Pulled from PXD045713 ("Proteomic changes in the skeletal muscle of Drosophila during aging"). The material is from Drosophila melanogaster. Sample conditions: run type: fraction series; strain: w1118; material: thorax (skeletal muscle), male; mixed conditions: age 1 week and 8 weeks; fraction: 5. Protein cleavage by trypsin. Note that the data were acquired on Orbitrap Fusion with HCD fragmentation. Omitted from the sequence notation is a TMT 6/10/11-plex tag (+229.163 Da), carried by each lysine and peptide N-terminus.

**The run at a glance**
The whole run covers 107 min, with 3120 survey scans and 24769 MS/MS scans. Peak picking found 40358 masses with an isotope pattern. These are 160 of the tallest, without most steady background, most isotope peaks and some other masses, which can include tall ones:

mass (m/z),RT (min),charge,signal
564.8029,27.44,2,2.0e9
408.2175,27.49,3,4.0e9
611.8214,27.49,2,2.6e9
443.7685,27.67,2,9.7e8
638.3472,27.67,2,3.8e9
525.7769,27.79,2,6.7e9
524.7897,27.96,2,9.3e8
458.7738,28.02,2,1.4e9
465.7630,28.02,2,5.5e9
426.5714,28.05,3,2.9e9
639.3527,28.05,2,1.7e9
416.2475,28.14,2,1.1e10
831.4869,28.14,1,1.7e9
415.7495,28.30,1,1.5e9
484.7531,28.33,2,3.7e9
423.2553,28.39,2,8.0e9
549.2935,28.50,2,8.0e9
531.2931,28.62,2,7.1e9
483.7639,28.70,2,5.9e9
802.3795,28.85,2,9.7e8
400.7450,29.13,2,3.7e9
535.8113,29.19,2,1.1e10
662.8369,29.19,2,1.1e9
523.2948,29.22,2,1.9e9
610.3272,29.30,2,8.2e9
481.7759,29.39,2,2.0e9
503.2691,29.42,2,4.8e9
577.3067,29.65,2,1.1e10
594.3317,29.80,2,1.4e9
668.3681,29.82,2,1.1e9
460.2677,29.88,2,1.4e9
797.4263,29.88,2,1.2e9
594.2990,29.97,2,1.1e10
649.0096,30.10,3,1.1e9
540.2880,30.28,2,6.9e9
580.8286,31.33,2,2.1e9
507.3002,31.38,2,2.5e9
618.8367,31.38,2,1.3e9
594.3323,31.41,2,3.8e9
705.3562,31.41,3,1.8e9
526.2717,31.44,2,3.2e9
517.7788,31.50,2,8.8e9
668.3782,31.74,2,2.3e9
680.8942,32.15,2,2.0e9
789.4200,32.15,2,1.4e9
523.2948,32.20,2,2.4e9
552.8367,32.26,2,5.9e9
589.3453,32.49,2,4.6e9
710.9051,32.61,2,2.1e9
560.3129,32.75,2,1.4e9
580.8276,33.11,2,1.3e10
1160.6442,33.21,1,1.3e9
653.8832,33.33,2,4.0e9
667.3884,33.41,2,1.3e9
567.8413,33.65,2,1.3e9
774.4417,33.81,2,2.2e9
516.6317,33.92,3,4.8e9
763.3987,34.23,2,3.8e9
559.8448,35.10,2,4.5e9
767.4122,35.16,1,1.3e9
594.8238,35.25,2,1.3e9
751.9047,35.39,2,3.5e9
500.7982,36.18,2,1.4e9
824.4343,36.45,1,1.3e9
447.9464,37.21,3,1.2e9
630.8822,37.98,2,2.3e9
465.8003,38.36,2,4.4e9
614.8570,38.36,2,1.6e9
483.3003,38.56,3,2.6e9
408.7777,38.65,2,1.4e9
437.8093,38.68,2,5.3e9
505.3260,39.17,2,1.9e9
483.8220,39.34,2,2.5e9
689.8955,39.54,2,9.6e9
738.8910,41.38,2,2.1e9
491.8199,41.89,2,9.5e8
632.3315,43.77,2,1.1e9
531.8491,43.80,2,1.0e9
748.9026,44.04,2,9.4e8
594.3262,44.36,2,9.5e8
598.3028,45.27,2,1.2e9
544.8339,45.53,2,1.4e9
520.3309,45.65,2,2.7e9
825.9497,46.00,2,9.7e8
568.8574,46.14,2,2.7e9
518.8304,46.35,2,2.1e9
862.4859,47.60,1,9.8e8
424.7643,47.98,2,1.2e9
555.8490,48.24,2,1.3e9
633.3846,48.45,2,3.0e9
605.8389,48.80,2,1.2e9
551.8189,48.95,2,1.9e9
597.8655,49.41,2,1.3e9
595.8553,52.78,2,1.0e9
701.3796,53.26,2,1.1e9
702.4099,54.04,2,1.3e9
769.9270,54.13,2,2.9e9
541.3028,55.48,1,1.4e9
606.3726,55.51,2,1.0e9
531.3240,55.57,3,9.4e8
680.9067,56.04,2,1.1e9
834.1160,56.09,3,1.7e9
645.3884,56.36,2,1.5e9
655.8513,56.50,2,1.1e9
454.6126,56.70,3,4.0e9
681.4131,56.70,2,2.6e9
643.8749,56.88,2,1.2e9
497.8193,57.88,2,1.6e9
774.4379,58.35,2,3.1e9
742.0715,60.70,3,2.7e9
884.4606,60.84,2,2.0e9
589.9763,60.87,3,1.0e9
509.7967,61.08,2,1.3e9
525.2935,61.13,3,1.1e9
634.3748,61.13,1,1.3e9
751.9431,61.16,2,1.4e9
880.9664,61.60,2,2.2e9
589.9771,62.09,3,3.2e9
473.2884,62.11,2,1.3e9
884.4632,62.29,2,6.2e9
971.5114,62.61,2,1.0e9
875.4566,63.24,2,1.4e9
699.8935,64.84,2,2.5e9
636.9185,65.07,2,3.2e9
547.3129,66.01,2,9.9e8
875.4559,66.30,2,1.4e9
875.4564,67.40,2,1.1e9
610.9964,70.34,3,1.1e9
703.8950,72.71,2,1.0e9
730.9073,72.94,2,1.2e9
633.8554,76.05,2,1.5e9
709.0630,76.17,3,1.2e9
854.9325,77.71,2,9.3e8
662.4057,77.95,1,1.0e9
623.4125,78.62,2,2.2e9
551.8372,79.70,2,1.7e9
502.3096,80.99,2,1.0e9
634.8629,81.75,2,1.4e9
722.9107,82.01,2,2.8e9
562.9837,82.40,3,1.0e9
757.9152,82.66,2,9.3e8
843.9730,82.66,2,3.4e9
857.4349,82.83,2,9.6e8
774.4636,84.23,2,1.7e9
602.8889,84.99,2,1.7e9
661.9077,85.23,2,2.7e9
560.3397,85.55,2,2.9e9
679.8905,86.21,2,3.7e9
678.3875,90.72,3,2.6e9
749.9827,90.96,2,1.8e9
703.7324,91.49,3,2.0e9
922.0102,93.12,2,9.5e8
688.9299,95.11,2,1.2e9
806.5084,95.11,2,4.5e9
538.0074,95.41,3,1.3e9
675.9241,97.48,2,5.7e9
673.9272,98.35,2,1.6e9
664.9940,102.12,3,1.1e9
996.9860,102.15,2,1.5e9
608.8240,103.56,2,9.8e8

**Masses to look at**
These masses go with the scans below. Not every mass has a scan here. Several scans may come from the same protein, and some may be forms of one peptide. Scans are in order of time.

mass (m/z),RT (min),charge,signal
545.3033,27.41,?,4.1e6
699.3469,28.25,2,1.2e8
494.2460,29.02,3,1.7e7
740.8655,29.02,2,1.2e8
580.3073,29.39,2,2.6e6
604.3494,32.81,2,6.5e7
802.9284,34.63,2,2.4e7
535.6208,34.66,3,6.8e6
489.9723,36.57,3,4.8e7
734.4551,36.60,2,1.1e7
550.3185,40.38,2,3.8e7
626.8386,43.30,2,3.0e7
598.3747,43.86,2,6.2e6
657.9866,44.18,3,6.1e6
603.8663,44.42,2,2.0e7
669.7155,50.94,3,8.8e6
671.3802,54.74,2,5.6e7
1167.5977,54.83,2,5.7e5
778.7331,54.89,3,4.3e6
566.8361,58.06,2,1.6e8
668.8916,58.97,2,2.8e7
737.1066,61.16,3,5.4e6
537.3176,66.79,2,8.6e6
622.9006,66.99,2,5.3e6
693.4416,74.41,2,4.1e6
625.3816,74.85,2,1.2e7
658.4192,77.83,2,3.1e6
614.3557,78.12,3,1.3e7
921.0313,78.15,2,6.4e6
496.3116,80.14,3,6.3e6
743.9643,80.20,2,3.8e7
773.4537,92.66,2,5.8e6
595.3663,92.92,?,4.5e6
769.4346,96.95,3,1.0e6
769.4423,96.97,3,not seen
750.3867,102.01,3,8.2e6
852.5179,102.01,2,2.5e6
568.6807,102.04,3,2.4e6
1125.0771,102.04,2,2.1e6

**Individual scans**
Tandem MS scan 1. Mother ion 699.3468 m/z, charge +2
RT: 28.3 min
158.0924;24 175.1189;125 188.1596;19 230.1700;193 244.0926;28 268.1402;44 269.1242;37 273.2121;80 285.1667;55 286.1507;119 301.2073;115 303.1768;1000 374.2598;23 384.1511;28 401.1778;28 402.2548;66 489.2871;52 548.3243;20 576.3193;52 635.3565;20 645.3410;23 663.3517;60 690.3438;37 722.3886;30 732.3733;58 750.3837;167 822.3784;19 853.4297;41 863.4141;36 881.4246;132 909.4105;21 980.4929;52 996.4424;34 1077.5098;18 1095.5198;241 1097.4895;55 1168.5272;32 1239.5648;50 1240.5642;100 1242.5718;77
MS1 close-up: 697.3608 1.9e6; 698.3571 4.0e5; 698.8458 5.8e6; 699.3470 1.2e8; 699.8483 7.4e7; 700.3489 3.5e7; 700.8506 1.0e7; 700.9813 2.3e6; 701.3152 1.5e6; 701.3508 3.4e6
Peak assignments: y1 at 175.12, y2 at 303.18, y7 at 822.38, y8 at 909.41, y9 at 996.44, y10 at 1097.49, b1 at 301.21, b2 at 402.25, b3 at 489.29, b4 at 576.32, b5 at 663.35, b6 at 750.38, b7 at 881.42, b8 at 980.49, b9 at 1095.52, y1-NH3 at 158.09, y2-H2O at 285.17, y2-NH3 at 286.15, y3-NH3 at 401.18, b5-H2O at 645.34, b6-H2O at 732.37, b7-H2O at 863.41, b9-H2O at 1077.51, a1 at 273.21, a2 at 374.26, a4 at 548.32, a5 at 635.36, a6 at 722.39, a7 at 853.43, precursor-H2O++ at 690.34, int. DQ at 244.09, tag ion at 230.17
Best candidate: ATSSSSMVDQR
Assignment confidence: almost certain

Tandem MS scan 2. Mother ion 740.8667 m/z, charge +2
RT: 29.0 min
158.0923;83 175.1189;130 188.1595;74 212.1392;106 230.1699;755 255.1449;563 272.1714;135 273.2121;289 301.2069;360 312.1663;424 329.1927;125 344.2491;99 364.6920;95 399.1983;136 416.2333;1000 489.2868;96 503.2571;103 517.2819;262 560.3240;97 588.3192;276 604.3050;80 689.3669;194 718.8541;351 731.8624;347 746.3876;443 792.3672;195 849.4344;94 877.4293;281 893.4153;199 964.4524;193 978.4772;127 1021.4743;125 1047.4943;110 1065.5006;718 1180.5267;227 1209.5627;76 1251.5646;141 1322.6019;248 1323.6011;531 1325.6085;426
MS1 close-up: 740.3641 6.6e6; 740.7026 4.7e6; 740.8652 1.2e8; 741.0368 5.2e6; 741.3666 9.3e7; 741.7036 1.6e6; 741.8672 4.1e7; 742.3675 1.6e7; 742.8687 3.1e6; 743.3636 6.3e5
Peak assignments: y1 at 175.12, y2 at 272.17, y3 at 329.19, y5 at 503.26, y6 at 604.31, y8 at 792.37, y9 at 893.42, y10 at 964.45, y12 at 1180.53, b1 at 301.21, b2 at 416.23, b3 at 517.28, b4 at 588.32, b5 at 689.37, b6 at 746.39, b7 at 877.43, b8 at 978.48, b9 at 1065.50, b11 at 1209.56, y1-NH3 at 158.09, y2-NH3 at 255.14, y3-NH3 at 312.17, y4-NH3 at 399.20, b9-H2O at 1047.49, a1 at 273.21, a3 at 489.29, a4 at 560.32, a7 at 849.43, precursor-H2O++ at 731.86, tag ion at 230.17
Best candidate: ADTATGMTSSGPR
Assignment confidence: almost certain

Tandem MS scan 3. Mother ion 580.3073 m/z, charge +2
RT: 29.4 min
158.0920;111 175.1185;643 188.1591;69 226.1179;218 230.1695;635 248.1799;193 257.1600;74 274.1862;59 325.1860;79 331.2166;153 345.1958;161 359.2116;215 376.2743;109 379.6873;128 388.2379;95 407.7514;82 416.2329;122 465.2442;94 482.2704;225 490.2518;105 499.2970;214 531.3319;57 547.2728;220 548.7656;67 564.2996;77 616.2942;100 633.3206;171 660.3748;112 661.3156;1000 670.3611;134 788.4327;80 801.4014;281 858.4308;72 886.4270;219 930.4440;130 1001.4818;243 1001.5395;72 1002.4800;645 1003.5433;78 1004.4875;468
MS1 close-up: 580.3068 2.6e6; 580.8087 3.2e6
Peak assignments: y1 at 175.12, y2 at 274.19, y4 at 499.30, y6 at 670.36, y7 at 801.40, b1 at 359.21, b2 at 490.25, b3 at 547.27, b4 at 661.32, b6 at 886.43, y1-NH3 at 158.09, y2-NH3 at 257.16, y4-NH3 at 482.27, a1 at 331.22, a4 at 633.32, a6 at 858.43, int. PQ at 226.12, int. PQV at 325.19, tag ion at 230.17
Best candidate: EMGNPQVR
Assignment confidence: almost certain

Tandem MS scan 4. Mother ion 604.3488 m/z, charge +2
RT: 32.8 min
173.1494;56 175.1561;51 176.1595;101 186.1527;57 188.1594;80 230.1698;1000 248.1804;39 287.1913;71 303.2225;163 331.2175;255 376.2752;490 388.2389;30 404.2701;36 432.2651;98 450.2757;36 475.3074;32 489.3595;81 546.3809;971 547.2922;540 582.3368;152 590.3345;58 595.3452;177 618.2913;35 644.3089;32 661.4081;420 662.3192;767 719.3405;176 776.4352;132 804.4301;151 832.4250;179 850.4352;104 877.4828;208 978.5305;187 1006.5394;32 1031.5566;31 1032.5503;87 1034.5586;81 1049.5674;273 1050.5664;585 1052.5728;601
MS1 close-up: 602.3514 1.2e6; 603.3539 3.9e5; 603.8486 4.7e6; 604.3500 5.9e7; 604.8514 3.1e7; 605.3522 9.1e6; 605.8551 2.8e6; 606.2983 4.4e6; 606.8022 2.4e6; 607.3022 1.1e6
Peak assignments: y1 at 376.28, y2 at 489.36, y3 at 546.38, y4 at 661.41, y5 at 776.44, y6 at 877.48, b1 at 331.22, b2 at 432.27, b3 at 547.29, b4 at 662.32, b5 at 719.34, b6 at 832.43, b4-H2O at 644.31, a1 at 303.22, a2 at 404.27, a6 at 804.43, precursor-H2O++ at 595.35, tag ion at 230.17
Best candidate: TTDDGLK
Assignment confidence: almost certain

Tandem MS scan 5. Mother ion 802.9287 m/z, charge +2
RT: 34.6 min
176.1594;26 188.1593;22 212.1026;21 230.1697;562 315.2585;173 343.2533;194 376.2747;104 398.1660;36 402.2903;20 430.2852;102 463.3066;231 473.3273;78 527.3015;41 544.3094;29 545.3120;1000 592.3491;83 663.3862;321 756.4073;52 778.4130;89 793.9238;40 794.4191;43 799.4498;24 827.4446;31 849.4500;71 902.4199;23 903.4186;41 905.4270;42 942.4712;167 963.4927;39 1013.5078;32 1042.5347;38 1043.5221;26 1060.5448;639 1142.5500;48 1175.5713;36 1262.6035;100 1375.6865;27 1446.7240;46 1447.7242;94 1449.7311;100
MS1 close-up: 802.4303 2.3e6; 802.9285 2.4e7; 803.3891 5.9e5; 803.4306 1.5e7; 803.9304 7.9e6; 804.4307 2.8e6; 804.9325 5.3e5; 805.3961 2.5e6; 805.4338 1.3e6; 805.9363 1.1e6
Peak assignments: y1 at 376.27, y2 at 463.31, y3 at 592.35, y4 at 663.39, y5 at 778.41, y6 at 849.45, y7 at 963.49, y8 at 1060.54, y9 at 1175.57, y10 at 1262.60, b1 at 343.25, b2 at 430.29, b3 at 545.31, b5 at 756.41, b6 at 827.44, b7 at 942.47, b8 at 1013.51, b9 at 1142.55, y8-H2O at 1042.53, y8-NH3 at 1043.52, b3-H2O at 527.30, a1 at 315.26, a2 at 402.29, a6 at 799.45, precursor-H2O++ at 793.92, precursor-NH3++ at 794.42, int. PN at 212.10, int. DPNA at 398.17, tag ion at 230.17
Best candidate: ISDPNADAESK
Assignment confidence: almost certain

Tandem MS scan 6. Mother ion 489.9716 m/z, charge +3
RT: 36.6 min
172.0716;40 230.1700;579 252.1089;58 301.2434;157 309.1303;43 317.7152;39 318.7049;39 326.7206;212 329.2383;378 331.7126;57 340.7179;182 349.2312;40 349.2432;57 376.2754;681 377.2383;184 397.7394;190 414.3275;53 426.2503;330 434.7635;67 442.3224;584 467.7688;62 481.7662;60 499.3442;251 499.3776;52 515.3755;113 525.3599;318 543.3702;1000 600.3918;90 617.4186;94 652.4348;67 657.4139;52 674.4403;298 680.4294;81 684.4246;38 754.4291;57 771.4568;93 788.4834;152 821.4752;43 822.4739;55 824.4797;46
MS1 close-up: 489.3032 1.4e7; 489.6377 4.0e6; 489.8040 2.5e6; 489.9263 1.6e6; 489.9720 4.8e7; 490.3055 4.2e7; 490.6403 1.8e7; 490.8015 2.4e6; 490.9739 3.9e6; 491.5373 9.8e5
Peak assignments: y1 at 376.28, y3 at 617.42, y4 at 674.44, y5 at 788.48, b1 at 329.24, b2 at 442.32, b3 at 543.37, b4 at 680.43, b4++ at 340.72, b5++ at 397.74, b6++ at 426.25, y3-NH3 at 600.39, y4-NH3 at 657.41, y5-NH3 at 771.46, b3-H2O at 525.36, b4-H2O++ at 331.71, b7-NH3++ at 481.77, a1 at 301.24, a2 at 414.33, a3 at 515.38, a4 at 652.43, int. NG at 172.07, int. HN at 252.11, int. HNG at 309.13, tag ion at 230.17
Best candidate: VLTHNGQLK
Assignment confidence: almost certain

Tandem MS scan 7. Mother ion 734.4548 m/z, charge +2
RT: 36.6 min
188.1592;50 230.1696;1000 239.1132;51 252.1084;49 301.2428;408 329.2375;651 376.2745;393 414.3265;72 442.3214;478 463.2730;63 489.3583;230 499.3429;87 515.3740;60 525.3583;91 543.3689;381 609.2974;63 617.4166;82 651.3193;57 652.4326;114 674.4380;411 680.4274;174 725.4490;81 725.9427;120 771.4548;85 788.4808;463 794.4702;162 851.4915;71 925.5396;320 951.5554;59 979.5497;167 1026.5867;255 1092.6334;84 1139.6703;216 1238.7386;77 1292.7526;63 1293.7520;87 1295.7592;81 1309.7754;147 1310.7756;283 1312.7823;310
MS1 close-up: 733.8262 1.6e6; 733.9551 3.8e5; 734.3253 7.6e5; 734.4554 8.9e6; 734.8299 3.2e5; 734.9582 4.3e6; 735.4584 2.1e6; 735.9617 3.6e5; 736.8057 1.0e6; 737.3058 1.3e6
The same neutral mass as scan 6, in a different charge state and at about the same time. Recurring here: scan 6's b1, b2, b3, b4, y1, y3, y4 and y5.
Peak assignments: y1 at 376.27, y2 at 489.36, y3 at 617.42, y4 at 674.44, y5 at 788.48, y6 at 925.54, y6++ at 463.27, y7 at 1026.59, y8 at 1139.67, b1 at 329.24, b2 at 442.32, b3 at 543.37, b4 at 680.43, b5 at 794.47, b6 at 851.49, b7 at 979.55, b8 at 1092.63, y5-NH3 at 771.45, b3-H2O at 525.36, a1 at 301.24, a2 at 414.33, a3 at 515.37, a4 at 652.43, a7 at 951.56, precursor-H2O++ at 725.45, precursor-NH3++ at 725.94, int. TH at 239.11, int. HN at 252.11, tag ion at 230.17
Best candidate: VLTHNGQLK
Assignment confidence: almost certain

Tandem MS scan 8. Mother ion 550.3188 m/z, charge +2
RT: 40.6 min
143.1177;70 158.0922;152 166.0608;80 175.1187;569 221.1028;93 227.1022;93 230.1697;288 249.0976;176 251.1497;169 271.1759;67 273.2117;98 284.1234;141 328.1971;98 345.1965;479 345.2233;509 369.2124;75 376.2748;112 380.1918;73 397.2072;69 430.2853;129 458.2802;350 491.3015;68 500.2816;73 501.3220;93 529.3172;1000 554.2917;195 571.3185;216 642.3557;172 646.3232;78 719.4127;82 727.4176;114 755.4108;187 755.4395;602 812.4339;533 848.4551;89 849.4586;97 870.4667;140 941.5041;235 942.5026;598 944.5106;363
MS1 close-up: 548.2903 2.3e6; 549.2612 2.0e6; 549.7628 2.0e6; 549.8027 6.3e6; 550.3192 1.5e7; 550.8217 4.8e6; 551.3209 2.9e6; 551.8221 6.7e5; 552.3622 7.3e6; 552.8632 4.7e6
Peak assignments: y1 at 175.12, y3 at 345.22, y5 at 571.32, y6 at 642.36, y7 at 755.44, b1 at 345.20, b2 at 458.28, b3 at 529.32, b5 at 755.41, b6 at 812.43, y1-NH3 at 158.09, y2-NH3 at 271.18, y3-NH3 at 328.20, y5-NH3 at 554.29, a2 at 430.29, a3 at 501.32, a5 at 727.42, int. PE at 227.10, int. PEG at 284.12, int. PEGI at 397.21, tag ion at 230.17
Best candidate: DLAPEGIR
Assignment confidence: almost certain

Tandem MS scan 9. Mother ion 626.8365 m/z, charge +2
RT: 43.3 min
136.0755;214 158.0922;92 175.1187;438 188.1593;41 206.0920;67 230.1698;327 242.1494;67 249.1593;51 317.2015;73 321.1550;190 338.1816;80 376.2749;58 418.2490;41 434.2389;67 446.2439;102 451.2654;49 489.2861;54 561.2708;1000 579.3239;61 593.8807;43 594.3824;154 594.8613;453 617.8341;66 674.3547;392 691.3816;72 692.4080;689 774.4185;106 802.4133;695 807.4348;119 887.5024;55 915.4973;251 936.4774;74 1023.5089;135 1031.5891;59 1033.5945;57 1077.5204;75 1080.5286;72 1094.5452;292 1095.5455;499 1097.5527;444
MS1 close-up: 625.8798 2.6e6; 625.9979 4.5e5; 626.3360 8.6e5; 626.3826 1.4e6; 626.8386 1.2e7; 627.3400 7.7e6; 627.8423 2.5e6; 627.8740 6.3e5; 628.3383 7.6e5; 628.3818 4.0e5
Peak assignments: y1 at 175.12, y2 at 338.18, y3 at 451.27, y4 at 579.32, y5 at 692.41, y6 at 807.43, y7 at 936.48, b1 at 317.20, b2 at 446.24, b3 at 561.27, b4 at 674.35, b5 at 802.41, b6 at 915.50, y1-NH3 at 158.09, y2-NH3 at 321.16, y3-NH3 at 434.24, a2 at 418.25, a5 at 774.42, a6 at 887.50, precursor-H2O++ at 617.83, int. IQ at 242.15, imm Y at 136.08, tag ion at 230.17
Best candidate: SEDIQLYR
Assignment confidence: almost certain

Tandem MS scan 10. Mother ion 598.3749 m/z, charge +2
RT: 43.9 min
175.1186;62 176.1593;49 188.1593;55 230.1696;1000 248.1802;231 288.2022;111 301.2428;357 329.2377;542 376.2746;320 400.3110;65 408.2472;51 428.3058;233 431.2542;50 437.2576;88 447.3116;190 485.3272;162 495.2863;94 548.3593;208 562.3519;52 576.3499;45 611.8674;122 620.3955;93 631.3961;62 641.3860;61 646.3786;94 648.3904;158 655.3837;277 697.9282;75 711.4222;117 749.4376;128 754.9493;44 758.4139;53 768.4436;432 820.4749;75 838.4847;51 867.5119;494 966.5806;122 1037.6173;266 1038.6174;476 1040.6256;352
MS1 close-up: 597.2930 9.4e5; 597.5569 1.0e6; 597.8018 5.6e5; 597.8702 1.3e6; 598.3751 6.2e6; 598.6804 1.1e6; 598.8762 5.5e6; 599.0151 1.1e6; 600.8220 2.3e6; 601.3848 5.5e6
Peak assignments: y1 at 376.27, y2 at 447.31, y3 at 548.36, y4 at 711.42, y5 at 768.44, y6 at 867.51, b1 at 329.24, b2 at 428.31, b3 at 485.33, b4 at 648.39, b5 at 749.44, b6 at 820.47, a1 at 301.24, a2 at 400.31, a4 at 620.40, tag ion at 230.17
Best candidate: VVGYTAK
Assignment confidence: almost certain

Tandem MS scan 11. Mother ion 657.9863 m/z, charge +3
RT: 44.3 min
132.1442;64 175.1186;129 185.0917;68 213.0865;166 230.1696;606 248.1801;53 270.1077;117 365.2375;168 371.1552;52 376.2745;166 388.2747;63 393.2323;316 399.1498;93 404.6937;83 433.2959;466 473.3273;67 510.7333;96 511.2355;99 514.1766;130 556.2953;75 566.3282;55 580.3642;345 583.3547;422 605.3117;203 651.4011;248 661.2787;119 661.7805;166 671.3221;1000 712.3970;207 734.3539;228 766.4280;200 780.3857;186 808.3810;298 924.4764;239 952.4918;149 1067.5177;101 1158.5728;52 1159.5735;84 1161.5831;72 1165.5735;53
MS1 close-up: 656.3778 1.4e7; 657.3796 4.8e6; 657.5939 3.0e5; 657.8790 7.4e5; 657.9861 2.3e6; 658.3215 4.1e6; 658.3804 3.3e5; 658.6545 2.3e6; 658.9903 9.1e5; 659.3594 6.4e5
Peak assignments: y1 at 376.27, y2 at 433.30, y3 at 580.36, y4 at 651.40, y5 at 766.43, y7 at 952.49, y8 at 1067.52, b1 at 393.23, b2 at 556.30, b3 at 671.32, b4 at 808.38, b4++ at 404.69, b6++ at 510.73, b9++ at 661.28, a1 at 365.24, a4 at 780.39, int. PD-CO at 185.09, int. PD at 213.09, int. PDG at 270.11, int. PDGE at 399.15, int. PDGED at 514.18, tag ion at 230.17, b6++ isotope at 511.24, b9++ isotope at 661.78
Best candidate: YYDHPDGEDAFGK
Assignment confidence: almost certain
Likely interfering peptide: YPDEPPTLR (2+, m/z 658.85): y1 at 175.12, y5 at 583.35, b3 at 605.31, y6 at 712.40, b4 at 734.35, y8 at 924.48

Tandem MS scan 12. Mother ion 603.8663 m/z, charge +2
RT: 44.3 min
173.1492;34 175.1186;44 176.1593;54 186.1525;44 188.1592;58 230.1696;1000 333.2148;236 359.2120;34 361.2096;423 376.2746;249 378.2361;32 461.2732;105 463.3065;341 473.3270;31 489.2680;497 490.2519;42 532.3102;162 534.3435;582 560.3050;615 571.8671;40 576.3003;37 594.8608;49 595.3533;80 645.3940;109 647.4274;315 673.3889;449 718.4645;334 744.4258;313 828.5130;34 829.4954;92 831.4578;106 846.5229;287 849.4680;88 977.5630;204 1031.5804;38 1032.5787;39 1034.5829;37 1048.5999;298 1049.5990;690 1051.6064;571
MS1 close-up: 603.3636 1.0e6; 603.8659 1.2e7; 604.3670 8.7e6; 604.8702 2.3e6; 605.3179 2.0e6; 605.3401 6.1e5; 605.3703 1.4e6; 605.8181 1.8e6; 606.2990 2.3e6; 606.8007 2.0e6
Peak assignments: y1 at 376.27, y2 at 463.31, y3 at 534.34, y4 at 647.43, y5 at 718.46, y6 at 846.52, b1 at 361.21, b2 at 489.27, b3 at 560.31, b4 at 673.39, b5 at 744.43, b6 at 831.46, y6-H2O at 828.51, y6-NH3 at 829.50, a1 at 333.21, a2 at 461.27, a3 at 532.31, a4 at 645.39, precursor-H2O++ at 594.86, precursor-NH3++ at 595.35, tag ion at 230.17
Best candidate: MQAIASK
Assignment confidence: almost certain

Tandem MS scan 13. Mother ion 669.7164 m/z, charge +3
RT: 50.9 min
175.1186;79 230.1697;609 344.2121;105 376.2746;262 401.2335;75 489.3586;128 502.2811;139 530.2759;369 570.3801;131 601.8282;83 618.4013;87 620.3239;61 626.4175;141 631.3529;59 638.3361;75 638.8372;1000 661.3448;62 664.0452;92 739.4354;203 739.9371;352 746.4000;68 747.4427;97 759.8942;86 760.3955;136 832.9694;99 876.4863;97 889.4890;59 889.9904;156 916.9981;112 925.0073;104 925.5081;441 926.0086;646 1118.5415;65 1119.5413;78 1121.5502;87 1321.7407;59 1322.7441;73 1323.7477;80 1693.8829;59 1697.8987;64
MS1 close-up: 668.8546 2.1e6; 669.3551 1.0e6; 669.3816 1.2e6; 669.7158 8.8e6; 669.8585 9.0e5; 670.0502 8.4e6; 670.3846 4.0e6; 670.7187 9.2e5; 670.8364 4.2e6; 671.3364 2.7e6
Peak assignments: y1 at 376.27, y2 at 489.36, y3 at 618.40, y4 at 747.44, y5 at 876.49, y8++ at 739.44, b1 at 344.21, b2 at 401.23, b3 at 530.28, b9++ at 759.89, a3 at 502.28, precursor-NH3+++ at 664.05, tag ion at 230.17, y8++ isotope at 739.94, b9++ isotope at 760.40
Best candidate: NGEPFKEEELK
Assignment confidence: almost certain

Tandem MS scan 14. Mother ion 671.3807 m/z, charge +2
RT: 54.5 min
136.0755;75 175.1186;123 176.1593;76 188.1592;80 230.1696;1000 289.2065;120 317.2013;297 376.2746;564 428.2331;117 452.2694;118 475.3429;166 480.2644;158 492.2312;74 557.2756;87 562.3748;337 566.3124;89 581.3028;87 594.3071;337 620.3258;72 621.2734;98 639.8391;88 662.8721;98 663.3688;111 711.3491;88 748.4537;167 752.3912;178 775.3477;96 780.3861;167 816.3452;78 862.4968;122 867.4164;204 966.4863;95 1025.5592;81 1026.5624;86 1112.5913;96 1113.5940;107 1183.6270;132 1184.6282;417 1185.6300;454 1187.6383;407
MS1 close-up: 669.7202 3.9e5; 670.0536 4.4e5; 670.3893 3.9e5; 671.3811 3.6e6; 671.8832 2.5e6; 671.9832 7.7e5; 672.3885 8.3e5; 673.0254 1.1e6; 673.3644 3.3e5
Peak assignments: y1 at 376.27, y2 at 475.34, y3 at 562.37, y4 at 748.45, y5 at 862.50, y6 at 1025.56, b1 at 317.20, b2 at 480.26, b3 at 594.31, b4 at 780.39, b5 at 867.42, b6 at 966.49, a1 at 289.21, a2 at 452.27, a3 at 566.31, a4 at 752.39, precursor-NH3++ at 662.87, imm Y at 136.08, tag ion at 230.17, precursor-NH3++ isotope at 663.37, y6 isotope at 1026.56
Best candidate: SYNWSVK
Assignment confidence: almost certain

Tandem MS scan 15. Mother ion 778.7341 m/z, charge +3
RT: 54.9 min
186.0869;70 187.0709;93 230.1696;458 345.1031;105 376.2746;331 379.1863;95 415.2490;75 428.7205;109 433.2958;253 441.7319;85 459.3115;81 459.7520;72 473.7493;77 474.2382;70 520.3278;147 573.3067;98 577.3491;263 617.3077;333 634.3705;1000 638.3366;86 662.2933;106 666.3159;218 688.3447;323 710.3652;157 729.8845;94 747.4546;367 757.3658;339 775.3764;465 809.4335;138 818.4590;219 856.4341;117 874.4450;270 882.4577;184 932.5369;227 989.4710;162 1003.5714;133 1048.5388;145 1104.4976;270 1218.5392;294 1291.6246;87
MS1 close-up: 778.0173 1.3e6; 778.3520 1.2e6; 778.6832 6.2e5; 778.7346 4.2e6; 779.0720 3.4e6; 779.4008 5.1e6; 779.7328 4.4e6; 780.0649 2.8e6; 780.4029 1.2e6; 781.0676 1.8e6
Peak assignments: y1 at 376.27, y2 at 433.30, y3 at 520.33, y4 at 577.35, y5 at 634.37, y6 at 747.45, y8 at 932.54, y9 at 1003.57, b2 at 415.25, b4 at 617.31, b5 at 688.34, b6 at 775.38, b7 at 874.45, b8 at 989.47, b9 at 1104.50, b10 at 1218.54, b6-H2O at 757.37, b7-H2O at 856.43, int. GQ at 186.09, int. DA at 187.07, int. DDN at 345.10, tag ion at 230.17
Best candidate: NASDASVDDNLAGQLGGSGK
Assignment confidence: almost certain

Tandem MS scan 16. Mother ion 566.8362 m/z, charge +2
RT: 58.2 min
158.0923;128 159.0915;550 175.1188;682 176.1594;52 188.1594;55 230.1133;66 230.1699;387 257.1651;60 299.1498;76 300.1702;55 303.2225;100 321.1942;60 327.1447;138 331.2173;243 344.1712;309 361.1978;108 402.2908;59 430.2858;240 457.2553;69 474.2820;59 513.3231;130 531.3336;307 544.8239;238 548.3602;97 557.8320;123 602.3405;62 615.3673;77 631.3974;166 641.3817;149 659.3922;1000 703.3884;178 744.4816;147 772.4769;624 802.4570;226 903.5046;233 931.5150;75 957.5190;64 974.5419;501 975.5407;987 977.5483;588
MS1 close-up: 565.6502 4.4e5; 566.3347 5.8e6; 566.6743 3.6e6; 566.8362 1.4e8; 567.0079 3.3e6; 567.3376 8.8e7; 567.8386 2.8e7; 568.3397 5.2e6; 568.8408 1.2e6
Peak assignments: y1 at 175.12, y2 at 361.20, y3 at 474.28, y4 at 602.34, y5 at 703.39, y6 at 802.46, b1 at 331.22, b2 at 430.29, b3 at 531.33, b4 at 659.39, b5 at 772.48, y1-NH3 at 158.09, y2-NH3 at 344.17, y3-NH3 at 457.26, b3-H2O at 513.32, b4-H2O at 641.38, a1 at 303.22, a2 at 402.29, a4 at 631.40, a5 at 744.48, precursor-H2O++ at 557.83, int. TQ at 230.11, int. LW at 300.17, imm W at 159.09, tag ion at 230.17
Best candidate: TVTQLWR
Assignment confidence: almost certain

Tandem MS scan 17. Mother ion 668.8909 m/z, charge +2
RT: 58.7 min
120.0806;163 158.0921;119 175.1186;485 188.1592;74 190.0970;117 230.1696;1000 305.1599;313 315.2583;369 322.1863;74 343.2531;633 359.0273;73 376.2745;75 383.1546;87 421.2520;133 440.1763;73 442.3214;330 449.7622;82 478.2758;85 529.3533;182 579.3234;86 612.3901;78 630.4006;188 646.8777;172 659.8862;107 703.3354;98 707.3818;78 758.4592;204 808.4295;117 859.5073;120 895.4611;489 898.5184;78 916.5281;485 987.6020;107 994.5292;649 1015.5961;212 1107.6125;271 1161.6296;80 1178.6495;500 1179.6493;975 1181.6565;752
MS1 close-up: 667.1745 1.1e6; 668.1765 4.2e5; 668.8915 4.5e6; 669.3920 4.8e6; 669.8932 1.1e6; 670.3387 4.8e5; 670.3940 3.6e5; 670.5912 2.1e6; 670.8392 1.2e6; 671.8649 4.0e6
Peak assignments: y1 at 175.12, y2 at 322.19, y3 at 421.25, y4 at 478.28, y5 at 579.32, y6 at 707.38, y7 at 808.43, y8 at 895.46, y9 at 994.53, b1 at 343.25, b2 at 442.32, b3 at 529.35, b4 at 630.40, b5 at 758.46, b6 at 859.51, b7 at 916.53, b8 at 1015.60, y1-NH3 at 158.09, y2-NH3 at 305.16, b4-H2O at 612.39, b7-H2O at 898.52, a1 at 315.26, a8 at 987.60, precursor-H2O++ at 659.89, imm F at 120.08, tag ion at 230.17
Best candidate: LVSTQTGVFR
Assignment confidence: almost certain

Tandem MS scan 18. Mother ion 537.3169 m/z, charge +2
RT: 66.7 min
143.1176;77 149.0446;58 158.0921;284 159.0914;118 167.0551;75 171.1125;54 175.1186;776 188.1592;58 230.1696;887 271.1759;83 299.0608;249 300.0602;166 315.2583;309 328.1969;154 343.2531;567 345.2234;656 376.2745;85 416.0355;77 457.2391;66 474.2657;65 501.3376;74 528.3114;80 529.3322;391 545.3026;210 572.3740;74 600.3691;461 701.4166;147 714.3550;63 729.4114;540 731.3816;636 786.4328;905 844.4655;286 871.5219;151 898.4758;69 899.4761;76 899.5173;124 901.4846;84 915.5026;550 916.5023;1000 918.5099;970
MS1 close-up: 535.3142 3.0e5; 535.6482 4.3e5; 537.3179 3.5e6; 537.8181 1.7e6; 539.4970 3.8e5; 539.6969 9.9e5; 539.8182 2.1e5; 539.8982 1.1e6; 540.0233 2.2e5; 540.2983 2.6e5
Peak assignments: y1 at 175.12, y3 at 345.22, y4 at 474.27, y5 at 545.30, y6 at 731.38, b1 at 343.25, b2 at 529.33, b3 at 600.37, b4 at 729.41, b5 at 786.43, b6 at 899.52, y1-NH3 at 158.09, y2-NH3 at 271.18, y3-NH3 at 328.20, y4-NH3 at 457.24, y6-NH3 at 714.36, a1 at 315.26, a2 at 501.34, a3 at 572.37, a4 at 701.42, a6 at 871.52, precursor-H2O++ at 528.31, int. GL-CO at 143.12, int. GL at 171.11, imm W at 159.09, tag ion at 230.17
Best candidate: LWAEGLR
Assignment confidence: almost certain

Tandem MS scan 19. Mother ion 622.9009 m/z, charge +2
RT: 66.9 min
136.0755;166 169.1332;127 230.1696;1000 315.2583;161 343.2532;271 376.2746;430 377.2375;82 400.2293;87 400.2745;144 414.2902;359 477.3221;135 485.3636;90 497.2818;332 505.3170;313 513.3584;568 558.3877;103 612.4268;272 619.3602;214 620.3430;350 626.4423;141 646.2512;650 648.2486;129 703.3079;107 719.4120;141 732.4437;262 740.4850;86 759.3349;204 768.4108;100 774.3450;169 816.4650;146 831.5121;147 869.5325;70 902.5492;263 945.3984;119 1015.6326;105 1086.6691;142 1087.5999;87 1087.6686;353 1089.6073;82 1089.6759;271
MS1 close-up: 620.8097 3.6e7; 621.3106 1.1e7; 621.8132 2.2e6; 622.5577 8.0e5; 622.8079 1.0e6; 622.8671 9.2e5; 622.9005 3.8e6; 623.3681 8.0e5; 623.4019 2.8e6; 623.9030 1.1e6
Peak assignments: y1 at 376.27, y2 at 505.32, y3 at 619.36, y4 at 732.44, y5 at 831.51, y6 at 902.55, b1 at 343.25, b2 at 414.29, b3 at 513.36, b4 at 626.44, b5 at 740.49, b6 at 869.53, a1 at 315.26, a3 at 485.36, tag ion at 230.17
Best candidate: LAVLNEK
Assignment confidence: almost certain

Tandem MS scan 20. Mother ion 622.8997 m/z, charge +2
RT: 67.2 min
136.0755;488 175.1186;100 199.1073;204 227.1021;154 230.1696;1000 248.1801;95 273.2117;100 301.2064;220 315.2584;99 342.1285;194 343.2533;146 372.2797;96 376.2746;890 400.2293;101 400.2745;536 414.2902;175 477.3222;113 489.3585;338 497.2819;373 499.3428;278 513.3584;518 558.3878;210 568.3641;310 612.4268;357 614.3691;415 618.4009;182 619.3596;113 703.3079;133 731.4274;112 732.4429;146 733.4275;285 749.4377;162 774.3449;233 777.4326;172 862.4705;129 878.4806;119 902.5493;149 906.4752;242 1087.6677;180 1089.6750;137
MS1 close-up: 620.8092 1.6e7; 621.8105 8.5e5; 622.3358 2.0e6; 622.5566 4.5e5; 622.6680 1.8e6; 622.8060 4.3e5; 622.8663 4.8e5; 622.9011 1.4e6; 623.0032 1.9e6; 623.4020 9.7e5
Same precursor as scan 19 and at about the same time. Shared peaks include scan 19's b1, b2, b3, y1, y3, y4 and y6.
Peak assignments: y1 at 376.27, y3 at 619.36, y4 at 732.44, y6 at 902.55, b1 at 343.25, b2 at 414.29, b3 at 513.36, a1 at 315.26, tag ion at 230.17
Best candidate: LAVLNEK
Assignment confidence: almost certain

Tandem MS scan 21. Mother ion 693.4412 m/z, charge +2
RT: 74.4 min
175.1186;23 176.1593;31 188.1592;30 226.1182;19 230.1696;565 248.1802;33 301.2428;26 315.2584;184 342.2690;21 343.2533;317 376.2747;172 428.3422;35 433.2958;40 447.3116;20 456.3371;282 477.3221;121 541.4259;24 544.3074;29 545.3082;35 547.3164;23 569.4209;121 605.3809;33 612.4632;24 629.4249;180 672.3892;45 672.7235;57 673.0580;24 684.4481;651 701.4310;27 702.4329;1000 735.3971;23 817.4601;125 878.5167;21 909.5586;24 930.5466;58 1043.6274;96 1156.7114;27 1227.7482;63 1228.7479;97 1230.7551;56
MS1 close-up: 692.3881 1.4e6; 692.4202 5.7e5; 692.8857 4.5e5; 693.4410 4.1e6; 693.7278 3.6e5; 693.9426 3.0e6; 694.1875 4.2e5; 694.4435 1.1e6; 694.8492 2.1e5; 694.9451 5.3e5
Peak assignments: y1 at 376.27, y2 at 477.32, y3 at 605.38, y4 at 702.43, y5 at 817.46, y6 at 930.55, y7 at 1043.63, b1 at 343.25, b2 at 456.34, b3 at 569.42, b4 at 684.45, b6 at 909.56, a1 at 315.26, a2 at 428.34, a3 at 541.43, int. PQ at 226.12, tag ion at 230.17
Best candidate: ILIDPQTK
Assignment confidence: almost certain

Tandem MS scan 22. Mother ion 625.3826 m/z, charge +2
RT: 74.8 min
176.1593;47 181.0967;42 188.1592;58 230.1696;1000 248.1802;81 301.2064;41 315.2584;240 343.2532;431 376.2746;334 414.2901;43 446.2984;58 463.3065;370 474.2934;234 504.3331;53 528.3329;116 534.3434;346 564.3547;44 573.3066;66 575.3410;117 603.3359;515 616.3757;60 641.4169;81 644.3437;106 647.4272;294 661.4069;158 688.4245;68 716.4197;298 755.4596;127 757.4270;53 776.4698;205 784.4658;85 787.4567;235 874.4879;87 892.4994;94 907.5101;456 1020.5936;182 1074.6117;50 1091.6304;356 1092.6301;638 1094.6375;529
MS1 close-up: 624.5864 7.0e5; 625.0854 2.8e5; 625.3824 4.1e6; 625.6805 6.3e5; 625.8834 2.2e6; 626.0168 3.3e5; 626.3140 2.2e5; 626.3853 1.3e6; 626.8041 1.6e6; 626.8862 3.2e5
Peak assignments: y1 at 376.27, y2 at 463.31, y3 at 534.34, y4 at 647.43, y5 at 776.47, y6 at 907.51, b1 at 343.25, b2 at 474.29, b3 at 603.34, b4 at 716.42, b5 at 787.46, b6 at 874.49, a1 at 315.26, a2 at 446.30, a3 at 575.34, a4 at 688.42, precursor-H2O++ at 616.38, tag ion at 230.17
Best candidate: LMELASK
Assignment confidence: about even
Next best: IMELASK, about even
The sequence fits with Ile and with Leu.

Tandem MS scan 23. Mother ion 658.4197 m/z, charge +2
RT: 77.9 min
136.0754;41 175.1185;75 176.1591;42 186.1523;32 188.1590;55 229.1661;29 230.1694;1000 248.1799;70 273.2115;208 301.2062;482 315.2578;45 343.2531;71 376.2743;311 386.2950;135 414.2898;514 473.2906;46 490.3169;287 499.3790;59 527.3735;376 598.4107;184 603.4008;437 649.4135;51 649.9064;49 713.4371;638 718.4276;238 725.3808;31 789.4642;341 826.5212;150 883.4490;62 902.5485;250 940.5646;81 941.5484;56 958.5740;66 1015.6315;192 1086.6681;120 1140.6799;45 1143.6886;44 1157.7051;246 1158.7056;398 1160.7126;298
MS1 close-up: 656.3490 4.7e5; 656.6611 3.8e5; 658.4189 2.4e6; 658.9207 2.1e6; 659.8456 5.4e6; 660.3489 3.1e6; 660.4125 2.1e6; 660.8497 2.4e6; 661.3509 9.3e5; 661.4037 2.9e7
Peak assignments: y1 at 376.27, y2 at 490.32, y3 at 603.40, y4 at 718.43, y5 at 789.46, y6 at 902.55, y7 at 1015.63, b1 at 301.21, b2 at 414.29, b3 at 527.37, b4 at 598.41, b5 at 713.44, b6 at 826.52, b7 at 940.56, y2-NH3 at 473.29, a1 at 273.21, a2 at 386.30, a3 at 499.38, precursor-H2O++ at 649.41, precursor-NH3++ at 649.91, tag ion at 230.17
Best candidate: ALLADINK
Assignment confidence: almost certain

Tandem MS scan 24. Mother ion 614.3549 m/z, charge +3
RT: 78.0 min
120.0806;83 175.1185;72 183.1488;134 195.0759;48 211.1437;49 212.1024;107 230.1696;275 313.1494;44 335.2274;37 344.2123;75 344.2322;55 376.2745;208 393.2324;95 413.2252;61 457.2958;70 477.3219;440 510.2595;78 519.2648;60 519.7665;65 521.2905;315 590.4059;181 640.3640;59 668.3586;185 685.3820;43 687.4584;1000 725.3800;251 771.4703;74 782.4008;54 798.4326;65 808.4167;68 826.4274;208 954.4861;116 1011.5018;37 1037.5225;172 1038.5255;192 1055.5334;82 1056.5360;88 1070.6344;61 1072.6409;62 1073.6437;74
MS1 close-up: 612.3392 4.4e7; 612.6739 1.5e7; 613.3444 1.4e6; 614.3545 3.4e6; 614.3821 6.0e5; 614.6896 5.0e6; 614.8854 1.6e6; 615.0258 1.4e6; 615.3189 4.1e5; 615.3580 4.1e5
Peak assignments: y1 at 376.27, y2 at 477.32, y3 at 590.41, y4 at 687.46, y4++ at 344.23, b1 at 393.23, b2 at 521.29, b3 at 668.36, b4 at 725.38, b5 at 826.43, b6 at 954.49, b7 at 1055.53, y4-H2O++ at 335.23, b5-H2O at 808.42, b7-H2O at 1037.52, a3 at 640.36, a5 at 798.43, int. PL-CO at 183.15, int. PL at 211.14, imm F at 120.08, tag ion at 230.17, b7-H2O isotope at 1038.53, b7 isotope at 1056.54
Best candidate: YQFGTQTVPLTK
Assignment confidence: almost certain

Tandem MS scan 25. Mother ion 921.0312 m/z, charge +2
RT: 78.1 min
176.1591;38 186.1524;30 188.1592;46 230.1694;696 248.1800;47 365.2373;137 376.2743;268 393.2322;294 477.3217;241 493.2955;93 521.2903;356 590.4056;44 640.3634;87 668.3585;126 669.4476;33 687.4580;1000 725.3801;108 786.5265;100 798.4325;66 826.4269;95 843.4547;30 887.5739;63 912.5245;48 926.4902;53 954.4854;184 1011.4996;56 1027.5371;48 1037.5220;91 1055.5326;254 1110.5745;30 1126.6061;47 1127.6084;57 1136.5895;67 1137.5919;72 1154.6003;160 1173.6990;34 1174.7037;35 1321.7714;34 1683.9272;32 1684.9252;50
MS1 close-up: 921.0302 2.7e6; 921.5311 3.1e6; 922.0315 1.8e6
Same neutral mass as scan 24, in a different charge state and at about the same time. Shared peaks include scan 24's b4, b5, b6, b7, y1, y2, y3 and y4.
Peak assignments: y1 at 376.27, y2 at 477.32, y3 at 590.41, y4 at 687.46, y5 at 786.53, y6 at 887.57, y9 at 1173.70, b1 at 393.23, b2 at 521.29, b3 at 668.36, b4 at 725.38, b5 at 826.43, b6 at 954.49, b7 at 1055.53, b8 at 1154.60, y4-H2O at 669.45, b7-H2O at 1037.52, b8-H2O at 1136.59, a1 at 365.24, a2 at 493.30, a3 at 640.36, a5 at 798.43, a6 at 926.49, a7 at 1027.54, a8 at 1126.61, precursor-NH3++ at 912.52, tag ion at 230.17, a8 isotope at 1127.61, b8-H2O isotope at 1137.59, y9 isotope at 1174.70
Best candidate: YQFGTQTVPLTK
Assignment confidence: almost certain

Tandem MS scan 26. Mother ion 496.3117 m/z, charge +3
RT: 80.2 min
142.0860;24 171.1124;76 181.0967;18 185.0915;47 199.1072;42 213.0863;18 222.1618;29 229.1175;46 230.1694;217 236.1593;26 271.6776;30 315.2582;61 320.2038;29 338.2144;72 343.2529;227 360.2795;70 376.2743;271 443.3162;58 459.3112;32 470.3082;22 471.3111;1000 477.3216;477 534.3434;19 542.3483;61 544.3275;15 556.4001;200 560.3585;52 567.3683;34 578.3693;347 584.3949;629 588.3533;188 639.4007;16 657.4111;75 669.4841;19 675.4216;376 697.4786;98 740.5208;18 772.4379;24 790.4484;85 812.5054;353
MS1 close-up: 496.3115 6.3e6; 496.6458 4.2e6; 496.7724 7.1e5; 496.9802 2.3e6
Peak assignments: y1 at 376.27, y2 at 477.32, y3 at 578.37, y4 at 675.42, y4++ at 338.21, y5 at 790.45, b1 at 343.25, b2 at 471.31, b3 at 584.39, b4 at 697.48, b5 at 812.51, y2-H2O at 459.31, y3-H2O at 560.36, y4-H2O at 657.41, y5-H2O at 772.44, b3-NH3 at 567.37, a1 at 315.26, a2 at 443.32, a3 at 556.40, a4 at 669.48, int. PT-CO at 171.11, int. PT-H2O at 181.10, int. DP-CO at 185.09, int. PT at 199.11, int. DP at 213.09, int. ID at 229.12, tag ion at 230.17
Best candidate: LQIIDPTTK
Assignment confidence: almost certain

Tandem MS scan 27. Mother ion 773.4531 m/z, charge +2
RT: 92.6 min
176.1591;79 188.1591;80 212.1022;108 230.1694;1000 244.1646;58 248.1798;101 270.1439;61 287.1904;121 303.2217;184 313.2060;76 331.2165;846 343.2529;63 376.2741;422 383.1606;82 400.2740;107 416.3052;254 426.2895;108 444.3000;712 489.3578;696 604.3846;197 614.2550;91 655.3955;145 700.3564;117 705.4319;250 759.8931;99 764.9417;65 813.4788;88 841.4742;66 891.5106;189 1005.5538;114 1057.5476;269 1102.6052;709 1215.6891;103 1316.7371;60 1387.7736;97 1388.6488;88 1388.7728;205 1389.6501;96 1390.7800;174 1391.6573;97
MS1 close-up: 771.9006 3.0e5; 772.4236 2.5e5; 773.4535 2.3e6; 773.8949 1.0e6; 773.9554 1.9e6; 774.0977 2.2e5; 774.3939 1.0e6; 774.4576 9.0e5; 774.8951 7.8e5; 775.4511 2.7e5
Peak assignments: y1 at 376.27, y2 at 489.36, y3 at 604.38, y4 at 705.43, y5 at 891.51, y6 at 1005.55, y7 at 1102.61, y8 at 1215.69, b1 at 331.22, b2 at 444.30, b4 at 655.40, b5 at 841.47, b7 at 1057.55, b2-H2O at 426.29, a1 at 303.22, a2 at 416.31, a5 at 813.48, precursor-NH3++ at 764.94, int. PN at 212.10, int. PNWTD at 614.26, tag ion at 230.17
Best candidate: TLPNWTDLK
Assignment confidence: almost certain

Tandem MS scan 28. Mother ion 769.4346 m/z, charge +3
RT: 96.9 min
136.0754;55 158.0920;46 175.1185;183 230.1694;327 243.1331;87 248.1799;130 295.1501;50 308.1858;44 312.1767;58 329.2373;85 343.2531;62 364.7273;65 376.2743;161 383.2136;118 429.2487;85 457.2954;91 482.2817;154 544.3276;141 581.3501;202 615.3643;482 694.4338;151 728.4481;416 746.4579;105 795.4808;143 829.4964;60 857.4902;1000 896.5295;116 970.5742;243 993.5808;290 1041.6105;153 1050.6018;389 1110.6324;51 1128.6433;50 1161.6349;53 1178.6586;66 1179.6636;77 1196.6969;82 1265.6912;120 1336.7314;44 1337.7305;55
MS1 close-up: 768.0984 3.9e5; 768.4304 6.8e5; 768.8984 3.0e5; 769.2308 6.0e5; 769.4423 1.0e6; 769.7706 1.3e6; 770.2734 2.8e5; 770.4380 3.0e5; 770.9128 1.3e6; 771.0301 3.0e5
Peak assignments: y1 at 175.12, y2 at 312.18, y3 at 383.21, y4 at 482.28, y5 at 581.35, y6 at 694.43, y7 at 795.48, y8 at 896.53, y9 at 993.58, y10 at 1050.60, y11 at 1178.66, y12 at 1265.69, y13 at 1336.73, b1 at 329.24, b2 at 457.30, b3 at 544.33, b4 at 615.36, b5 at 728.45, b6 at 857.49, b7 at 970.57, b8 at 1041.61, b9 at 1128.64, y1-NH3 at 158.09, y2-NH3 at 295.15, y11-NH3 at 1161.63, b9-H2O at 1110.63, a6 at 829.50, int. LE at 243.13, tag ion at 230.17, y11 isotope at 1179.66, y13 isotope at 1337.73
Best candidate: VQSALELASQGPTTLVVAHR
Assignment confidence: almost certain

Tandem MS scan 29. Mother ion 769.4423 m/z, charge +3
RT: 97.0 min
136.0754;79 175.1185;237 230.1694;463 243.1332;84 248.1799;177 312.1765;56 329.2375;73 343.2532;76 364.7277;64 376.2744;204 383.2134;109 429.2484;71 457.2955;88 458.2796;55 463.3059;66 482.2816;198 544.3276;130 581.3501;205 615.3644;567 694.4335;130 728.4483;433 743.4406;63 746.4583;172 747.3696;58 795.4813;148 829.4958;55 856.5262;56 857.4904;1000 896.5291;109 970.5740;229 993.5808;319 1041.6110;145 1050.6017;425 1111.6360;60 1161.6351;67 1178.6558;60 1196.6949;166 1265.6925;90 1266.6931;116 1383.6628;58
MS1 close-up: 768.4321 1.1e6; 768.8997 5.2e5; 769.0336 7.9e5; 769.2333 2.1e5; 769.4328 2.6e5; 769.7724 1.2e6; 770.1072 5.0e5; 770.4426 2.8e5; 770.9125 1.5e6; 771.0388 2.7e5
The same precursor as scan 28 and at about the same time. Recurring here: scan 28's y5, y6, y7, y8, y9, y10, y11 and y12.
Peak assignments: y1 at 175.12, y2 at 312.18, y3 at 383.21, y4 at 482.28, y5 at 581.35, y6 at 694.43, y7 at 795.48, y8 at 896.53, y9 at 993.58, y10 at 1050.60, y11 at 1178.66, y12 at 1265.69, b1 at 329.24, b2 at 457.30, b3 at 544.33, b4 at 615.36, b5 at 728.45, b6 at 857.49, b7 at 970.57, b8 at 1041.61, y11-NH3 at 1161.64, a6 at 829.50, int. LE at 243.13, tag ion at 230.17, y12 isotope at 1266.69
Best candidate: VQSALELASQGPTTLVVAHR
Assignment confidence: highly likely

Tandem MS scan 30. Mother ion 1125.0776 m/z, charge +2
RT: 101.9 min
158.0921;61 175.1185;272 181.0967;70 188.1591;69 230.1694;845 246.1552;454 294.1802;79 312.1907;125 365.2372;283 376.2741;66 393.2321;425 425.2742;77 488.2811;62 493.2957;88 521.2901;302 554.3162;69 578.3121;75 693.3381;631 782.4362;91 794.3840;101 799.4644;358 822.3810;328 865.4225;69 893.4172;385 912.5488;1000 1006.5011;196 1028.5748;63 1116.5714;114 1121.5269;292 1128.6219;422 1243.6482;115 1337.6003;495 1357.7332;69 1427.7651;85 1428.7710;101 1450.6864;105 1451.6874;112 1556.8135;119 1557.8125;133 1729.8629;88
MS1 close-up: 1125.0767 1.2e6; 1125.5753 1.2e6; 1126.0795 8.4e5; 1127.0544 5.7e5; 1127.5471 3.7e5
Peak assignments: y1 at 175.12, y2 at 246.16, y4 at 488.28, y7 at 799.46, y8 at 912.55, y10 at 1128.62, y11 at 1243.65, y13 at 1427.77, y14 at 1556.81, b1 at 393.23, b2 at 521.29, b3 at 578.31, b4 at 693.34, b5 at 822.38, b6 at 893.42, b7 at 1006.50, b8 at 1121.53, b10 at 1337.60, b11 at 1450.69, y1-NH3 at 158.09, y7-NH3 at 782.44, a1 at 365.24, a2 at 493.30, a5 at 794.38, a6 at 865.42, precursor-NH3++ at 1116.57, int. IPT-H2O at 294.18, int. IPT at 312.19, int. IPTL at 425.27, int. PTLLE at 554.32, tag ion at 230.17, y13 isotope at 1428.77, b11 isotope at 1451.69, y14 isotope at 1557.81
Best candidate: YQGDEAIDTDIPTLLEAR
Assignment confidence: almost certain

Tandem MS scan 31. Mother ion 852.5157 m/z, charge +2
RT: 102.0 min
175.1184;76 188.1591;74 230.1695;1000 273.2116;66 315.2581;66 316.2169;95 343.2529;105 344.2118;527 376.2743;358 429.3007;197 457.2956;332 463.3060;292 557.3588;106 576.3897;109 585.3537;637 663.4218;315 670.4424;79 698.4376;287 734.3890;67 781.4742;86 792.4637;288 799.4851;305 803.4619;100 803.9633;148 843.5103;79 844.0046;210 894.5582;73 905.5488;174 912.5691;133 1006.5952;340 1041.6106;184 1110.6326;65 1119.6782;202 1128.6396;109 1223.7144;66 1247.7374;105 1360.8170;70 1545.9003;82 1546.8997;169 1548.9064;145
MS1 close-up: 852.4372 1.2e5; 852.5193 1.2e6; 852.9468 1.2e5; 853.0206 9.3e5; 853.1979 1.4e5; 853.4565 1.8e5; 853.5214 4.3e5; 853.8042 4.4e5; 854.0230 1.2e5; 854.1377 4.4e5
Peak assignments: y1 at 376.27, y2 at 463.31, y3 at 576.39, y4 at 663.42, y5 at 792.46, y6 at 905.55, y7 at 1006.60, y8 at 1119.68, y9 at 1247.74, y10 at 1360.82, b1 at 344.21, b2 at 457.30, b3 at 585.35, b4 at 698.44, b5 at 799.49, b6 at 912.57, b7 at 1041.61, b8 at 1128.64, b5-H2O at 781.47, b6-H2O at 894.56, b8-H2O at 1110.63, b9-H2O at 1223.71, a1 at 316.22, a2 at 429.30, a3 at 557.36, a4 at 670.44, precursor-H2O++ at 843.51, precursor-NH3++ at 844.00, tag ion at 230.17
Best candidate: NLQLTIESLSK
Assignment confidence: almost certain

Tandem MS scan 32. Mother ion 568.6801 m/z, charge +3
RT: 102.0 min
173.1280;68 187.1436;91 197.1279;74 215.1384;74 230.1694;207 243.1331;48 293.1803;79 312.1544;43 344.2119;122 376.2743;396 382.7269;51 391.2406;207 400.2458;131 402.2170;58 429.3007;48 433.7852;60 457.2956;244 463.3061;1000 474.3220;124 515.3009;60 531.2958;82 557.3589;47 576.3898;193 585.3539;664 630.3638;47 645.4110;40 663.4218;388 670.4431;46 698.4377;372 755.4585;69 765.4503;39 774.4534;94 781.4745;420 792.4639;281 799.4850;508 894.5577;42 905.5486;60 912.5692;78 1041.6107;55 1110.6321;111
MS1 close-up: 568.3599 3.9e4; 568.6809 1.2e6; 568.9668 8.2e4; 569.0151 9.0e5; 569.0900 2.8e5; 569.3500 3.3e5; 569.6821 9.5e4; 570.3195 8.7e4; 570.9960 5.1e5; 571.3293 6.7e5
The same neutral mass as scan 31, at another charge and at about the same time. The peaks in common include scan 31's b6, b7, y1, y2, y3, y4, y5 and y6.
Peak assignments: y1 at 376.27, y2 at 463.31, y3 at 576.39, y4 at 663.42, y5 at 792.46, y6 at 905.55, b1 at 344.21, b2 at 457.30, b3 at 585.35, b4 at 698.44, b5 at 799.49, b6 at 912.57, b7 at 1041.61, y4-H2O at 645.41, y5-H2O at 774.45, b5-H2O at 781.47, b6-H2O at 894.56, b8-H2O at 1110.63, a2 at 429.30, a3 at 557.36, a4 at 670.44, int. LT-CO at 187.14, int. LT-H2O at 197.13, int. LT at 215.14, int. IE at 243.13, tag ion at 230.17
Best candidate: NLQLTIESLSK
Assignment confidence: almost certain

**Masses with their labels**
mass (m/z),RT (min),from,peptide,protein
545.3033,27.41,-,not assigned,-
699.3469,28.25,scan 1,ATSSSSMVDQR,Sdb
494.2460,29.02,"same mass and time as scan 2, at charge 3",ADTATGMTSSGPR,Sdb
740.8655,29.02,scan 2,ADTATGMTSSGPR,Sdb
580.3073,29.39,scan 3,EMGNPQVR,Sac1
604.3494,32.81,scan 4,TTDDGLK,Hrb87F
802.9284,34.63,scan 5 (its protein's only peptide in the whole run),ISDPNADAESK,GM16226p (Q9VJ60) (rests on one peptide)
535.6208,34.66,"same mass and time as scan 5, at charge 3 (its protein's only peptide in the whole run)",ISDPNADAESK,GM16226p (Q9VJ60) (rests on one peptide)
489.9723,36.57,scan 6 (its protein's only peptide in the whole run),VLTHNGQLK,GH09623p (Q9VBA0) (rests on one peptide)
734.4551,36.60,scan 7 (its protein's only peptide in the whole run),VLTHNGQLK,GH09623p (Q9VBA0) (rests on one peptide)
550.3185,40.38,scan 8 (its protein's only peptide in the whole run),DLAPEGIR,Dhrs4 (rests on one peptide)
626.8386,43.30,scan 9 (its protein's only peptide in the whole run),SEDIQLYR,PSMG1 (rests on one peptide)
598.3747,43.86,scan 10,VVGYTAK,Sec8
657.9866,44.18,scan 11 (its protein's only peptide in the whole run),YYDHPDGEDAFGK,ND-B14.7 (rests on one peptide)
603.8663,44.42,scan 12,MQAIASK,eIF4G1
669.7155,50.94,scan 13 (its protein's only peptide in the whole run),NGEPFKEEELK,sdt (rests on one peptide)
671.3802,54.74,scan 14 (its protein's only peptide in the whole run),SYNWSVK,RpL37-1 (rests on one peptide)
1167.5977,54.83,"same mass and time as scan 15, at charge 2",NASDASVDDNLAGQLGGSGK,Sec8
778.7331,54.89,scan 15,NASDASVDDNLAGQLGGSGK,Sec8
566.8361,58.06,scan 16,TVTQLWR,CG17896
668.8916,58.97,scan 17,LVSTQTGVFR,Sac1
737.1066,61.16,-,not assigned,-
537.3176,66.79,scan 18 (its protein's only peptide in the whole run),LWAEGLR,Fmo1 (rests on one peptide)
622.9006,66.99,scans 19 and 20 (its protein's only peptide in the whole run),LAVLNEK,HSPC300 (rests on one peptide)
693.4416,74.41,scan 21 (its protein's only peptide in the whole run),ILIDPQTK,GH23626p (Q9VY09) (rests on one peptide)
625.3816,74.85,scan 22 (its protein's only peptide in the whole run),LMELASK (I or L uncertain),Glos (rests on one peptide)
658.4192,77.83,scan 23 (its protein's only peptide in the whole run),ALLADINK,Rab3-GAP (rests on one peptide)
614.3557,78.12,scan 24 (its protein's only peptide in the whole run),YQFGTQTVPLTK,SPoCk (rests on one peptide)
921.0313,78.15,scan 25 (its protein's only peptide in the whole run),YQFGTQTVPLTK,SPoCk (rests on one peptide)
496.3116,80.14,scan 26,LQIIDPTTK,eIF4G1
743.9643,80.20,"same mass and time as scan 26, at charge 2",LQIIDPTTK,eIF4G1
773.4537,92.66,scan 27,TLPNWTDLK,Sec8
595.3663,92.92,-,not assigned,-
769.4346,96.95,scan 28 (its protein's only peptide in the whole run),VQSALELASQGPTTLVVAHR,Mdr49 (rests on one peptide)
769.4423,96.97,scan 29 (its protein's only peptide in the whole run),VQSALELASQGPTTLVVAHR,Mdr49 (rests on one peptide)
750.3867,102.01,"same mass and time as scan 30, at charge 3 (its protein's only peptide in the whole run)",YQGDEAIDTDIPTLLEAR,ifc (rests on one peptide)
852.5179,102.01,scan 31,NLQLTIESLSK,Sec8
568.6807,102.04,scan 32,NLQLTIESLSK,Sec8
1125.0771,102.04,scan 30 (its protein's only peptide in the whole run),YQGDEAIDTDIPTLLEAR,ifc (rests on one peptide)

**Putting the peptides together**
- Scans 1 and 2: 2 peptides of SAXO downstream of blistered (Sdb, A1Z9M5). These scans cover residues 217-229 and 335-345 of its 4012 residues.
- Scans 3 and 17: 2 peptides of Phosphatidylinositol-3-phosphatase SAC1 (Sac1, Q9W0I6). These scans cover residues 326-333 and 376-385 of its 592 residues.
- Scans 10, 15, 27, 31 and 32: 4 peptides of Exocyst complex component 4 (Sec8, Q9VNH6). These scans cover residues 143-149, 454-473, 548-558 and 658-666 of its 985 residues.
- Scans 12 and 26: 2 peptides of Eukaryotic translation initiation factor 4G1, isoform B (eIF4G1, A8DZ29). These scans cover residues 479-487 and 1220-1226 of its 1919 residues.